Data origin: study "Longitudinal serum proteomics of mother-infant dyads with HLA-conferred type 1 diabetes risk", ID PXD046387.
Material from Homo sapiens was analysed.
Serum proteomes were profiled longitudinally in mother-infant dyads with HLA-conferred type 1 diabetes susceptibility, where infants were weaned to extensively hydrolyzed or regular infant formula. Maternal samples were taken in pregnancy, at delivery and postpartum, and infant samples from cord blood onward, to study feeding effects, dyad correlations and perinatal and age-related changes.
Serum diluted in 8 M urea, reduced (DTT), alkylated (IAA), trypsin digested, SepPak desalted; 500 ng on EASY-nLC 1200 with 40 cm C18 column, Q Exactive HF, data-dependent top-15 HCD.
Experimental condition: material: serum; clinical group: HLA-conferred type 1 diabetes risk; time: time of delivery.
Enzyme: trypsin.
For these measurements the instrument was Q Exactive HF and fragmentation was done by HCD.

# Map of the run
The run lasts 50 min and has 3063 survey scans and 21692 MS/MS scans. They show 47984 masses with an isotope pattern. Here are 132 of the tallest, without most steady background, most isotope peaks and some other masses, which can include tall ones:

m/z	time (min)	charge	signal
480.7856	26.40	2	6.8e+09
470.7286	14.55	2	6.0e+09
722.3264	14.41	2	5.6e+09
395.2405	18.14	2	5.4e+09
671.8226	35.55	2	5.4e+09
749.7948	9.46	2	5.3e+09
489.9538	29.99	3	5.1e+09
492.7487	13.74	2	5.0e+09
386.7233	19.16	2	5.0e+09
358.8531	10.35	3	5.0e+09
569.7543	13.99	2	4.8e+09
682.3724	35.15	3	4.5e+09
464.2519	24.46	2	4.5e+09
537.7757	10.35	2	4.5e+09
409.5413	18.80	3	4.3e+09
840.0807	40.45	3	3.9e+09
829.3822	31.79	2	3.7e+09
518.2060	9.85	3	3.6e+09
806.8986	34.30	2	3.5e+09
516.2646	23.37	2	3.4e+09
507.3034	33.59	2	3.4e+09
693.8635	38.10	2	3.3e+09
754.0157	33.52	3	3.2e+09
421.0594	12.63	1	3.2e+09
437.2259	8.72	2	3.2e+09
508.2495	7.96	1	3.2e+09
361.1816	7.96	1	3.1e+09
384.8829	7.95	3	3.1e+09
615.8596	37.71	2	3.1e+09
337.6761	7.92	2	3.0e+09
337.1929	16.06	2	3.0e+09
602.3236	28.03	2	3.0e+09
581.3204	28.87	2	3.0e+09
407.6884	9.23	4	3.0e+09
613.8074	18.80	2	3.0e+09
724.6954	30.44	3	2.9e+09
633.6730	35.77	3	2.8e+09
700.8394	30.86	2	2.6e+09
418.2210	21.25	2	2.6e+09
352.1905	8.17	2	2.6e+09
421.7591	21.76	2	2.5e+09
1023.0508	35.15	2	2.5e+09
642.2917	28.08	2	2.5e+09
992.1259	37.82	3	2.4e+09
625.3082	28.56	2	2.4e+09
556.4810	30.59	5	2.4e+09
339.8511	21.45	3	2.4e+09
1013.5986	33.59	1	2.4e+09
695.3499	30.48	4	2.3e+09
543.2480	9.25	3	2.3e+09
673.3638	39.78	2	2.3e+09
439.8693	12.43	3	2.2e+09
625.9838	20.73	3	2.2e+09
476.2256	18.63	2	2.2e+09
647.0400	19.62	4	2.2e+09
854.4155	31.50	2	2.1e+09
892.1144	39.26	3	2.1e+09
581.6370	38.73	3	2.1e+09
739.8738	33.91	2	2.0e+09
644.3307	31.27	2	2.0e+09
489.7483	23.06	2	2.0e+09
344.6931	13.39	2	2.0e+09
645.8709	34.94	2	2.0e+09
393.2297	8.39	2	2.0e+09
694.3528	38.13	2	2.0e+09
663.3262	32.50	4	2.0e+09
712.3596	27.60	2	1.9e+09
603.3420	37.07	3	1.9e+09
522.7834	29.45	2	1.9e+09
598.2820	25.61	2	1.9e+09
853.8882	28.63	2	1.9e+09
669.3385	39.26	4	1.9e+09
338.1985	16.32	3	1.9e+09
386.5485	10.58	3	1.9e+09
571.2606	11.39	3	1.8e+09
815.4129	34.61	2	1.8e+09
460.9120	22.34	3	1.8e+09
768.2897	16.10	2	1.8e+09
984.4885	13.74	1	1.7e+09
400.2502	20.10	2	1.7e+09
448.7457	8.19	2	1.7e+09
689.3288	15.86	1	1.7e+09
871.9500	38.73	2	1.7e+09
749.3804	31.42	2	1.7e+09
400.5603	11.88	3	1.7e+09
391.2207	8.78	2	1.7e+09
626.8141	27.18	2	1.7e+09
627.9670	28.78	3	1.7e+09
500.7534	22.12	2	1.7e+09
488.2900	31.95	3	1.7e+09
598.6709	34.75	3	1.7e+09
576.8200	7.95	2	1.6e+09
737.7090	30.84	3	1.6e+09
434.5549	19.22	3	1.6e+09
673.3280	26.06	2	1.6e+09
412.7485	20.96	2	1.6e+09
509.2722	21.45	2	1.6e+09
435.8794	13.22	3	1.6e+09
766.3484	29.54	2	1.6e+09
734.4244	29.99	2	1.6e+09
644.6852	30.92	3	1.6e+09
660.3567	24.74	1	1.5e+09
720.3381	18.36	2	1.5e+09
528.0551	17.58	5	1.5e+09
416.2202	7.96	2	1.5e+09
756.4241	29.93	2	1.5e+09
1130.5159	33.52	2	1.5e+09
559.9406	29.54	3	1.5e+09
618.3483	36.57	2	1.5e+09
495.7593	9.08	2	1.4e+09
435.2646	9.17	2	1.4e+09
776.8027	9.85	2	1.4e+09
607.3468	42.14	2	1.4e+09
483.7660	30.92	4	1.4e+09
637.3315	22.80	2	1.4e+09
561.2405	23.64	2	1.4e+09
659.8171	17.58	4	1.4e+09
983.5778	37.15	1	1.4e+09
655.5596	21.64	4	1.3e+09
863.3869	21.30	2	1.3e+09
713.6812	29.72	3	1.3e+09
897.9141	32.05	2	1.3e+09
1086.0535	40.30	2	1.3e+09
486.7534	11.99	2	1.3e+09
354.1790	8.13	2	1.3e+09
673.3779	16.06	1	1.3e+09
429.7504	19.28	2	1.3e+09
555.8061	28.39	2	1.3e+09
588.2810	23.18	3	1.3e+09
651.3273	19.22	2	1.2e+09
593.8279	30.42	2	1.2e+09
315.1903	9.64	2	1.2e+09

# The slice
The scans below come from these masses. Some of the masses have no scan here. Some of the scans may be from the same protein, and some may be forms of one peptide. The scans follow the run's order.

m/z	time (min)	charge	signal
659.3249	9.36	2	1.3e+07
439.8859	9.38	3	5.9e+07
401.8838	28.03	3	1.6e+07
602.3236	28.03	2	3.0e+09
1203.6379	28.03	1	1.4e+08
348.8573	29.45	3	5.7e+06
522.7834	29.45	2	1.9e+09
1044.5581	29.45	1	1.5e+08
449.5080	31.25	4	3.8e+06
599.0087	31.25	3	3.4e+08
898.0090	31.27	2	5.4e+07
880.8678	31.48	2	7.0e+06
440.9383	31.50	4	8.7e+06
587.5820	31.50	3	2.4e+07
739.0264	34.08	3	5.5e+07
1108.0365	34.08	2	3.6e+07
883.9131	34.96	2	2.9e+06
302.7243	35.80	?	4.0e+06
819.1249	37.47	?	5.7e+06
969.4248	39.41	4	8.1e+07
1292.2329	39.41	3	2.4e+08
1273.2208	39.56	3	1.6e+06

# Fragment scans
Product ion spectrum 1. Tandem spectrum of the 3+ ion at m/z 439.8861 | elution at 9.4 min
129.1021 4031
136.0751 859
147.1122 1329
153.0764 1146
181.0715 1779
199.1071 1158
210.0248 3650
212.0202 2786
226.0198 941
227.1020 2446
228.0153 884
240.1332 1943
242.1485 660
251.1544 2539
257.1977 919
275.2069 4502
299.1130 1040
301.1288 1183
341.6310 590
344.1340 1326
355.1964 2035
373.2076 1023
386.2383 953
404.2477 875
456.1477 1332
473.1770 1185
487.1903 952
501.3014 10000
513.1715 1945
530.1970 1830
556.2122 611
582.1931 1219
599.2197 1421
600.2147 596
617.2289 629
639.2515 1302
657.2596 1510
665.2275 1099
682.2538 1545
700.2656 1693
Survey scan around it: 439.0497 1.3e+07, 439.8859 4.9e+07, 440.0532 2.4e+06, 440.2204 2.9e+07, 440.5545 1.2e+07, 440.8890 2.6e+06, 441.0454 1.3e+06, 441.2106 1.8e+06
Peak annotations:
mz,ion
147.1122,y_1 +K
275.2069,y_2 +K
404.2477,y_3 +E
501.3014,y_4 +P
251.1544,y_4^2+
181.0715,b_1 +(+43.01)-H
344.1340,b_2 +Y
473.1770,b_3 +E
530.1970,b_4 +G
617.2289,b_5 +S
129.1021,y_1-18
257.1977,y_2-18
386.2383,y_3-18
242.1485,y_4-18^2+
599.2197,b_5-18
700.2656,b_6-18
153.0764,a_1
199.1071,PE-28 internal
227.1020,PE internal
355.1964,PEK internal
136.0751,immonium Y
First choice: (+43.01)-HYEGSTVPEKK
Certainty: 90%
From: Haptoglobin (HP, P00738)

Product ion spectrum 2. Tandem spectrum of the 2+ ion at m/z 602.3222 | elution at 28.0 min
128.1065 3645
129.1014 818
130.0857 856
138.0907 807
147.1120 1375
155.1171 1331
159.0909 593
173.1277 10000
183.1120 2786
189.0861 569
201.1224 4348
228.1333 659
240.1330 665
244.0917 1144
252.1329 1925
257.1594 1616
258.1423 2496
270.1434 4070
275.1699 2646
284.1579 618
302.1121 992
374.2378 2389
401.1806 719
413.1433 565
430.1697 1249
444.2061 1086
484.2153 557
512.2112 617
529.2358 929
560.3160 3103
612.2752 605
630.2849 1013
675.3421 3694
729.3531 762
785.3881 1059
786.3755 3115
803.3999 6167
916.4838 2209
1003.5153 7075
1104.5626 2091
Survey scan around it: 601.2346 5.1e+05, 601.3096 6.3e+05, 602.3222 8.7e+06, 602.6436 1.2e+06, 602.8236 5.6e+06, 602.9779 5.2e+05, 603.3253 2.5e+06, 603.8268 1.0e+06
Peak annotations:
mz,ion
147.1120,y_1 +K
275.1699,y_2 +Q
374.2378,y_3 +V
560.3160,y_4 +W
675.3421,y_5 +D
803.3999,y_6 +Q
916.4838,y_7 +I
1003.5153,y_8 +S
1104.5626,y_9 +T
201.1224,b_2 +VT
129.1014,y_1-18
130.0857,y_1-17
257.1594,y_2-18
258.1423,y_2-17
785.3881,y_6-18
786.3755,y_6-17
183.1120,b_2-18
270.1434,b_3-18
173.1277,a_2
189.0861,TS internal
228.1333,VQ internal
244.0917,QD internal
302.1121,DW internal
401.1806,DWV internal
430.1697,QDW internal
444.2061,SIQD internal
529.2358,QDWV internal
159.0909,immonium W
First choice: VTSIQDWVQK
Certainty: 99%
From: Haptoglobin (HP, P00738)

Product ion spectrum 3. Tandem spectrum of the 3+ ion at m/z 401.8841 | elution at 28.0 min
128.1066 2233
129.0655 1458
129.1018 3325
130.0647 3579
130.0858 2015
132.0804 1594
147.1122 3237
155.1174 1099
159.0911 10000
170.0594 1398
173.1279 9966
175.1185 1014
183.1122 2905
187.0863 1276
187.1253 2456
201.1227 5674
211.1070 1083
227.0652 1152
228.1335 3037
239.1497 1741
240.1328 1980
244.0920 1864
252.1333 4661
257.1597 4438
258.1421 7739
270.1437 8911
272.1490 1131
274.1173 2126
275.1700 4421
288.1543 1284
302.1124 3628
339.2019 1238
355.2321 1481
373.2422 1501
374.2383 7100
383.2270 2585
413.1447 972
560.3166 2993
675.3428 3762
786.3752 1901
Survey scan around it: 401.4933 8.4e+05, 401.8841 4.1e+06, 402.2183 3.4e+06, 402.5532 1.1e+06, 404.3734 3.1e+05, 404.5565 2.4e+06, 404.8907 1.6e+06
Same neutral mass as scan 2, at another charge and at about the same time. The peaks in common include scan 2's b_2, y_1, y_2, y_3, y_4 and y_5.
Peak annotations:
mz,ion
147.1122,y_1 +K
275.1700,y_2 +Q
374.2383,y_3 +V
560.3166,y_4 +W
675.3428,y_5 +D
201.1227,b_2 +VT
288.1543,b_3 +S
129.1018,y_1-18
130.0858,y_1-17
257.1597,y_2-18
258.1421,y_2-17
272.1490,y_4-17^2+
786.3752,y_6-17
183.1122,b_2-18
270.1437,b_3-18
383.2270,b_4-18
173.1279,a_2
228.1335,VQ internal
244.0920,QD internal
274.1173,DW-28 internal
302.1124,DW internal
159.0911,immonium W
First choice: VTSIQDWVQK
Certainty: 99%
From: Haptoglobin (HP, P00738)

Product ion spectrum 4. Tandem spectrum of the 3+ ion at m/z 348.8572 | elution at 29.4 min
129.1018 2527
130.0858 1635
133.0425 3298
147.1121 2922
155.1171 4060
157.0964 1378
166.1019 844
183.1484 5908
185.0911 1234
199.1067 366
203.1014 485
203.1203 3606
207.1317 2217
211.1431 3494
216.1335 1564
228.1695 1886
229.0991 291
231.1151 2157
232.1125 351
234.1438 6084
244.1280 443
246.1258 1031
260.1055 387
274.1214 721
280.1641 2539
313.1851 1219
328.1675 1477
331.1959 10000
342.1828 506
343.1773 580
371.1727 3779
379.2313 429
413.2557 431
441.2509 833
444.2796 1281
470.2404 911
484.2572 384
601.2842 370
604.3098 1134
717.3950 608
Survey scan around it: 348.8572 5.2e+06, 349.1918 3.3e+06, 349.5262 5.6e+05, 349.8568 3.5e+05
Peak annotations:
mz,ion
147.1121,y_1 +K
234.1438,y_2 +S
331.1959,y_3 +P
166.1019,y_3^2+
444.2796,y_4 +L
604.3098,y_5 +C(+57.02)
717.3950,y_6 +I
231.1151,b_2 +VM
328.1675,b_3 +P
441.2509,b_4 +I
601.2842,b_5 +C(+57.02)
129.1018,y_1-18
130.0858,y_1-17
216.1335,y_2-18
313.1851,y_3-18
157.0964,y_3-18^2+
203.1203,a_2
413.2557,a_4
343.1773,precursor-17^3+
183.1484,PI-28 internal
185.0911,PS internal
211.1431,PI internal
229.0991,MP internal
246.1258,IC(+57.02)-28 internal
274.1214,IC(+57.02) internal
342.1828,MPI internal
371.1727,PIC(+57.02) internal
484.2572,PIC(+57.02)L internal
133.0425,immonium C(cam)
First choice: VMPIC(+57.02)LPSK
Certainty: 99%
From: Haptoglobin (HP, P00738) (or a close relative)

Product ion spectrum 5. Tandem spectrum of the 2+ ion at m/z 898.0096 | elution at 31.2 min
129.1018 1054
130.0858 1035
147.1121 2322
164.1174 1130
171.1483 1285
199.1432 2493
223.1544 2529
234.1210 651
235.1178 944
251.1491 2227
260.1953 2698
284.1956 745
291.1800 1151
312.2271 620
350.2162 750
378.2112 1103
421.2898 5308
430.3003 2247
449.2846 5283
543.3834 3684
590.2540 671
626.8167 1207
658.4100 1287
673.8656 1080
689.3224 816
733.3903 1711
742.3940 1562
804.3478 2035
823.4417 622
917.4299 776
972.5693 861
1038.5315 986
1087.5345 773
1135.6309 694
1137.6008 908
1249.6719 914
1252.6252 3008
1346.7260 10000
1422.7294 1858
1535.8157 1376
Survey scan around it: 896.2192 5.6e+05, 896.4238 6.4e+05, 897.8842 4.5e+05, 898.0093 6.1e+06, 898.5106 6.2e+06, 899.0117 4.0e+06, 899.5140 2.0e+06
Peak annotations:
mz,ion
147.1121,y_1 +K
260.1953,y_2 +I
430.3003,y_4 +GL
543.3834,y_5 +I
658.4100,y_6 +D
972.5693,y_9 +SQV
1135.6309,y_10 +Y
1249.6719,y_11 +N
1346.7260,y_12 +P
673.8656,y_12^2+
742.3940,y_13^2+ +H
199.1432,b_2 +VV
312.2271,b_3 +L
449.2846,b_4 +H
823.4417,b_7 +PNY
1038.5315,b_9 +SQ
1137.6008,b_10 +V
1252.6252,b_11 +D
626.8167,b_11^2+
1422.7294,b_13 +IG
1535.8157,b_14 +L
129.1018,y_1-18
130.0858,y_1-17
733.3903,y_13-18^2+
171.1483,a_2
421.2898,a_4
223.1544,LH-28 internal
235.1178,HP internal
251.1491,LH internal
284.1956,IGL internal
350.2162,VLH internal
590.2540,PNYSQ internal
689.3224,PNYSQV internal
First choice: VVLHPNYSQVDIGLIK
Certainty: 99%
From: Haptoglobin (HP, P00738)

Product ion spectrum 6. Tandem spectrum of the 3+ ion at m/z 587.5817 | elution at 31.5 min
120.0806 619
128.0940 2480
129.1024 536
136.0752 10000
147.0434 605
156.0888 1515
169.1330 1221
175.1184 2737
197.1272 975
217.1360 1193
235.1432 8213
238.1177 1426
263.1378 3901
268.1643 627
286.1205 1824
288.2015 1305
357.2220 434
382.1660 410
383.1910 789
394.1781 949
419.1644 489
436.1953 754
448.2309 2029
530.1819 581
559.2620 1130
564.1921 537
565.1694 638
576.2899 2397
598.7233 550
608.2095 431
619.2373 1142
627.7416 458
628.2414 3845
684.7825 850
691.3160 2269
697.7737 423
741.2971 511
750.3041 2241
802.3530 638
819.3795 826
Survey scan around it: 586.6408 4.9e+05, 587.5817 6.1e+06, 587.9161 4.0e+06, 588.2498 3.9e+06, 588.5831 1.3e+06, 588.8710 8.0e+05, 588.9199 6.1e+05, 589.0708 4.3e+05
Peak annotations:
mz,ion
175.1184,y_1 +R
288.2015,y_2 +I
448.2309,y_3 +C(+57.02)
576.2899,y_4 +Q
691.3160,y_5 +D
819.3795,y_6 +Q
627.7416,y_10^2+
263.1378,b_2 +YV
394.1781,b_3 +M
559.2620,y_4-17
802.3530,y_6-17
235.1432,a_2
169.1330,PV-28 internal
197.1272,PV internal
268.1643,PVA internal
136.0752,immonium Y
First choice: YVMLPVADQDQC(+57.02)IR + an iron(III) ion in place of three protons (+52.911 Da) (site open)
Certainty: 90%
From: Haptoglobin (HP, P00738)

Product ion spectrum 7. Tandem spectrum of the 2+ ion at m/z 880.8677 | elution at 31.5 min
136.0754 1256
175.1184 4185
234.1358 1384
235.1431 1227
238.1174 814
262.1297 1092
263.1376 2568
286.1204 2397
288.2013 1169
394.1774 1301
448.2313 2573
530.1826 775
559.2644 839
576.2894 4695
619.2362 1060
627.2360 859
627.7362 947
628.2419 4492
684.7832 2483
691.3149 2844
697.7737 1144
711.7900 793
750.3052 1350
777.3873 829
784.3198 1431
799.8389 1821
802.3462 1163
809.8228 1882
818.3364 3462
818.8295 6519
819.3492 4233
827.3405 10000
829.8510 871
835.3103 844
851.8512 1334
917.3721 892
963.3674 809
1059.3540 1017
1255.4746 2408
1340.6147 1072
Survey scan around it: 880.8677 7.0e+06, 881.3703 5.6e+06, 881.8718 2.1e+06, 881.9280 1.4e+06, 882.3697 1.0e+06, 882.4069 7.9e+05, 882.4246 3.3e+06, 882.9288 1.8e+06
Same neutral mass as scan 6, at another charge and at about the same time. Recurring here: scan 6's b_2, b_3, y_1, y_2, y_3, y_4, y_5 and y_10^2+.
Peak annotations:
mz,ion
175.1184,y_1 +R
288.2013,y_2 +I
448.2313,y_3 +C(+57.02)
576.2894,y_4 +Q
691.3149,y_5 +D
627.7362,y_10^2+
263.1376,b_2 +YV
394.1774,b_3 +M
559.2644,y_4-17
802.3462,y_6-17
235.1431,a_2
136.0754,immonium Y
First choice: YVMLPVADQDQC(+57.02)IR with an iron(III) ion in place of three protons (+52.911 Da); the site is not settled
Certainty: 90%
From: Haptoglobin (HP, P00738)

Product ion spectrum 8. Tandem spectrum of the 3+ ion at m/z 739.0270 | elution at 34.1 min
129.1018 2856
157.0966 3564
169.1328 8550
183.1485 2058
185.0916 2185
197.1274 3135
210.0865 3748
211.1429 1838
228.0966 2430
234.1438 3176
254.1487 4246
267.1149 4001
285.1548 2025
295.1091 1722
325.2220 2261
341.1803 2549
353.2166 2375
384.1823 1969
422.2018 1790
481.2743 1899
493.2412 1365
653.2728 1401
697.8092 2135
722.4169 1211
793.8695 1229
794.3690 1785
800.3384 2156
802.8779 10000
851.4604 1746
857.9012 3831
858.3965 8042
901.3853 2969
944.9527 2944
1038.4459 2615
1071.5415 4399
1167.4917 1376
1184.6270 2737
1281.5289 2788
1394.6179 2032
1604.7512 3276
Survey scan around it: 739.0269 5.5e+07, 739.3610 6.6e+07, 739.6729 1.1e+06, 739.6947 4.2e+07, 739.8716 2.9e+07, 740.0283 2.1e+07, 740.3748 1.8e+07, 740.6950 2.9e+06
Peak annotations:
mz,ion
234.1438,y_2 +SK
422.2018,y_4 +GM
493.2412,y_5 +A
653.2728,y_6 +C(+57.02)
800.3384,y_7 +F
901.3853,y_8 +T
1038.4459,y_9 +H
1167.4917,y_10 +E
1281.5289,y_11 +N
1394.6179,y_12 +L
697.8092,y_12^2+
1604.7512,y_14 +PI
802.8779,y_14^2+
944.9527,y_17^2+ +GVQ
228.0966,b_2 +(+43.01)-SP
384.1823,b_4 +VG
129.1018,y_1-18
793.8695,y_14-18^2+
794.3690,y_14-17^2+
857.9012,y_15-18^2+
858.3965,y_15-17^2+
210.0865,b_2-18
157.0966,VG internal
169.1328,PV-28 internal
183.1485,PI-28 internal
197.1274,PV internal
211.1429,PI internal
254.1487,PVG internal
285.1548,GVQ internal
353.2166,PVGV internal
481.2743,PVGVQ internal
First choice: (+43.01)-SPVGVQPILNEHTFC(+57.02)AGMSK
Certainty: 90%
From: Haptoglobin (HP, P00738)

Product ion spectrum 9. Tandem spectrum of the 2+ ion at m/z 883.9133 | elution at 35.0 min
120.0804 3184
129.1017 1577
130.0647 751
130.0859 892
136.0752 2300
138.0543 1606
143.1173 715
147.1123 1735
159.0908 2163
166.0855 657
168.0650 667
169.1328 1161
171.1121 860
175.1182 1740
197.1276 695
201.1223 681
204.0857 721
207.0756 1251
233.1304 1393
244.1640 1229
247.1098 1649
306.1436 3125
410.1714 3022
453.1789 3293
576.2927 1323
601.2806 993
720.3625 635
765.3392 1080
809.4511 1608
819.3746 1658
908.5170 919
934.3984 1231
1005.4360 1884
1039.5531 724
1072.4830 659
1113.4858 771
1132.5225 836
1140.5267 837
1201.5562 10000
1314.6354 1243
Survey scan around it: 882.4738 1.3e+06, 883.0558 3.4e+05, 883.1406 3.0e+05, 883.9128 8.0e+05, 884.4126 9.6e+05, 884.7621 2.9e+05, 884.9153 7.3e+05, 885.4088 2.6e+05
Relative to scan 6, this peptide measures about 6.09 Da heavier. The peaks in common include that scan's y_1, y_4 and y_6.
Peak annotations:
mz,ion
175.1182,y_1 +R
576.2927,y_4 +QC(+57.02)I
819.3746,y_6 +QD
934.3984,y_7 +D
1005.4360,y_8 +A
1201.5562,y_10 +PV
601.2806,y_10^2+
1314.6354,y_11 +L
207.0756,b_1 +(+43.01)-Y
306.1436,b_2 +V
453.1789,b_3 +M(+15.99)
143.1173,VA-28 internal
169.1328,PV-28 internal
171.1121,VA internal
197.1276,PV internal
247.1098,VM(+15.99) internal
136.0752,immonium Y
First choice: (+43.01)-YVM(+15.99)LPVADQDQC(+57.02)IR
Certainty: 90%
From: Haptoglobin (HP, P00738)

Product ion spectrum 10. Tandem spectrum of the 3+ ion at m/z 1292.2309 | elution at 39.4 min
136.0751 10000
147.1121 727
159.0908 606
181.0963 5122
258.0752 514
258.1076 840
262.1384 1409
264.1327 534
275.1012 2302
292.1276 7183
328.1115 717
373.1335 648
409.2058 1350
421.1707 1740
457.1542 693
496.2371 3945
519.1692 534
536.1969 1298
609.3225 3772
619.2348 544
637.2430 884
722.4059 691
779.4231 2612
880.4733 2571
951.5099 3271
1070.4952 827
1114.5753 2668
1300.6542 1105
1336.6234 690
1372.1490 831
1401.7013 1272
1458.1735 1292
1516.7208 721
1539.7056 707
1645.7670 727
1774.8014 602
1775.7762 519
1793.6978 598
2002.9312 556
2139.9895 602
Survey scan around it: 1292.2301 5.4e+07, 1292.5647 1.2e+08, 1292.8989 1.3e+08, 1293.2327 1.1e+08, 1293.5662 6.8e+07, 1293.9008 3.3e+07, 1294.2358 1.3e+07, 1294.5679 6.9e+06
Peak annotations:
mz,ion
147.1121,y_1 +K
262.1384,y_2 +D
409.2058,y_3 +F
496.2371,y_4 +S
609.3225,y_5 +L
722.4059,y_6 +I
779.4231,y_7 +G
880.4733,y_8 +T
951.5099,y_9 +A
1114.5753,y_10 +Y
1300.6542,y_11 +W
1401.7013,y_12 +T
1516.7208,y_13 +D
1645.7670,y_14 +E
1774.8014,y_15 +E
2002.9312,y_17 +DL
2139.9895,y_18 +H
1070.4952,y_18^2+
1336.6234,y_24^2+
1372.1490,y_25^2+ +A
1458.1735,y_27^2+ +GD
1539.7056,y_28^2+ +Y
292.1276,b_2 +YQ
421.1707,b_3 +E
536.1969,b_4 +D
637.2430,b_5 +T
275.1012,b_2-17
519.1692,b_4-17
619.2348,b_5-18
264.1327,a_2
258.1076,QE internal
373.1335,QED internal
136.0751,immonium Y
159.0908,immonium W
First choice: YQEDTC(+57.02)YGDAGSAFAVHDLEEDTWYATGILSFDK
Certainty: 99%
From: Haptoglobin (HP, P00738)

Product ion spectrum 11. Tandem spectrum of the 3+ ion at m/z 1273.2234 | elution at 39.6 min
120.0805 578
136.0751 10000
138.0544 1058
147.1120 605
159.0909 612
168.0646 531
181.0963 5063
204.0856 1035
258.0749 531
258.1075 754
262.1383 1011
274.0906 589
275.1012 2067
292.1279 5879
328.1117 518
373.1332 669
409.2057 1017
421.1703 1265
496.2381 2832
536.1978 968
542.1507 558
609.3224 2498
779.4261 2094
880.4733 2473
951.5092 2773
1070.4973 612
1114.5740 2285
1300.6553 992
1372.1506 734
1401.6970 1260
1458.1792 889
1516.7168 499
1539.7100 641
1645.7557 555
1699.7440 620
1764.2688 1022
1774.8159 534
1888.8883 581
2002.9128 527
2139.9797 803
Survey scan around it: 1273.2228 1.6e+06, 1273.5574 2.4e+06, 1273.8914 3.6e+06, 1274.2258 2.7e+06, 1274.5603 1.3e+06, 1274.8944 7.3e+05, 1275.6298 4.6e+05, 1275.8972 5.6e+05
Against scan 10, this peptide measures about 57.02 Da lighter. The peaks in common include scan 10's y_14, y_15, y_17, y_18, y_18^2+, y_25^2+, y_27^2+ and y_28^2+.
Peak annotations:
mz,ion
147.1120,y_1 +K
262.1383,y_2 +D
409.2057,y_3 +F
496.2381,y_4 +S
609.3224,y_5 +L
779.4261,y_7 +GI
880.4733,y_8 +T
951.5092,y_9 +A
1114.5740,y_10 +Y
1300.6553,y_11 +W
1401.6970,y_12 +T
1516.7168,y_13 +D
1645.7557,y_14 +E
1774.8159,y_15 +E
2002.9128,y_17 +DL
2139.9797,y_18 +H
1070.4973,y_18^2+
1372.1506,y_25^2+
1458.1792,y_27^2+ +GD
1539.7100,y_28^2+ +Y
292.1279,b_2 +YQ
421.1703,b_3 +E
536.1978,b_4 +D
275.1012,b_2-17
258.1075,QE internal
373.1332,QED internal
120.0805,immonium F
136.0751,immonium Y
159.0909,immonium W
First choice: YQEDTCYGDAGSAFAVHDLEEDTWYATGILSFDK
Certainty: 99%
From: Haptoglobin (HP, P00738)

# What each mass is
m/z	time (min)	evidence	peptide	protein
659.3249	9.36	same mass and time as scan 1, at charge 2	(+43.01)-HYEGSTVPEKK	HP
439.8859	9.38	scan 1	(+43.01)-HYEGSTVPEKK	HP
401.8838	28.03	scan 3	VTSIQDWVQK	HP
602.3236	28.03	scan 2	VTSIQDWVQK	HP
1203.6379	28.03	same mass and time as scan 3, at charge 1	VTSIQDWVQK	HP
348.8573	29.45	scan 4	VMPIC(+57.02)LPSK	HP (or a close relative)
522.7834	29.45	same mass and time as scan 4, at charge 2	VMPIC(+57.02)LPSK	HP (or a close relative)
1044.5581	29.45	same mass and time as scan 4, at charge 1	VMPIC(+57.02)LPSK	HP (or a close relative)
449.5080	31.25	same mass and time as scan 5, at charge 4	VVLHPNYSQVDIGLIK	HP
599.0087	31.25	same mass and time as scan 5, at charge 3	VVLHPNYSQVDIGLIK	HP
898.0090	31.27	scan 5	VVLHPNYSQVDIGLIK	HP
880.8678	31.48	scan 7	YVMLPVADQDQC(+57.02)IR + an iron(III) ion in place of three protons (+52.911 Da) (site open)	HP
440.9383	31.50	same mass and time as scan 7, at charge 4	YVMLPVADQDQC(+57.02)IR with an iron(III) ion in place of three protons (+52.911 Da); the site is not settled	HP
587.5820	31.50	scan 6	YVMLPVADQDQC(+57.02)IR with an iron(III) ion in place of three protons (+52.911 Da); the site is not settled	HP
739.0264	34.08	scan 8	(+43.01)-SPVGVQPILNEHTFC(+57.02)AGMSK	HP
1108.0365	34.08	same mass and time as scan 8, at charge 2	(+43.01)-SPVGVQPILNEHTFC(+57.02)AGMSK	HP
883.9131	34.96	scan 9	(+43.01)-YVM(+15.99)LPVADQDQC(+57.02)IR	HP
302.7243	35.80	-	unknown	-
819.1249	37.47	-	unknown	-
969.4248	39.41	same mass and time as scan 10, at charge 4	YQEDTC(+57.02)YGDAGSAFAVHDLEEDTWYATGILSFDK	HP
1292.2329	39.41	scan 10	YQEDTC(+57.02)YGDAGSAFAVHDLEEDTWYATGILSFDK	HP
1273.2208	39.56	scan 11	YQEDTCYGDAGSAFAVHDLEEDTWYATGILSFDK	HP

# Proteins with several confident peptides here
- Scans 1, 2, 3, 4, 5, 6, 7, 8, 9, 10 and 11: 7 peptides of Haptoglobin (HP, P00738). These scans cover residues 236-251, 262-270, 298-322, 326-379 and 392-401 of its 406 residues. 1 of the peptides could also come from a close relative.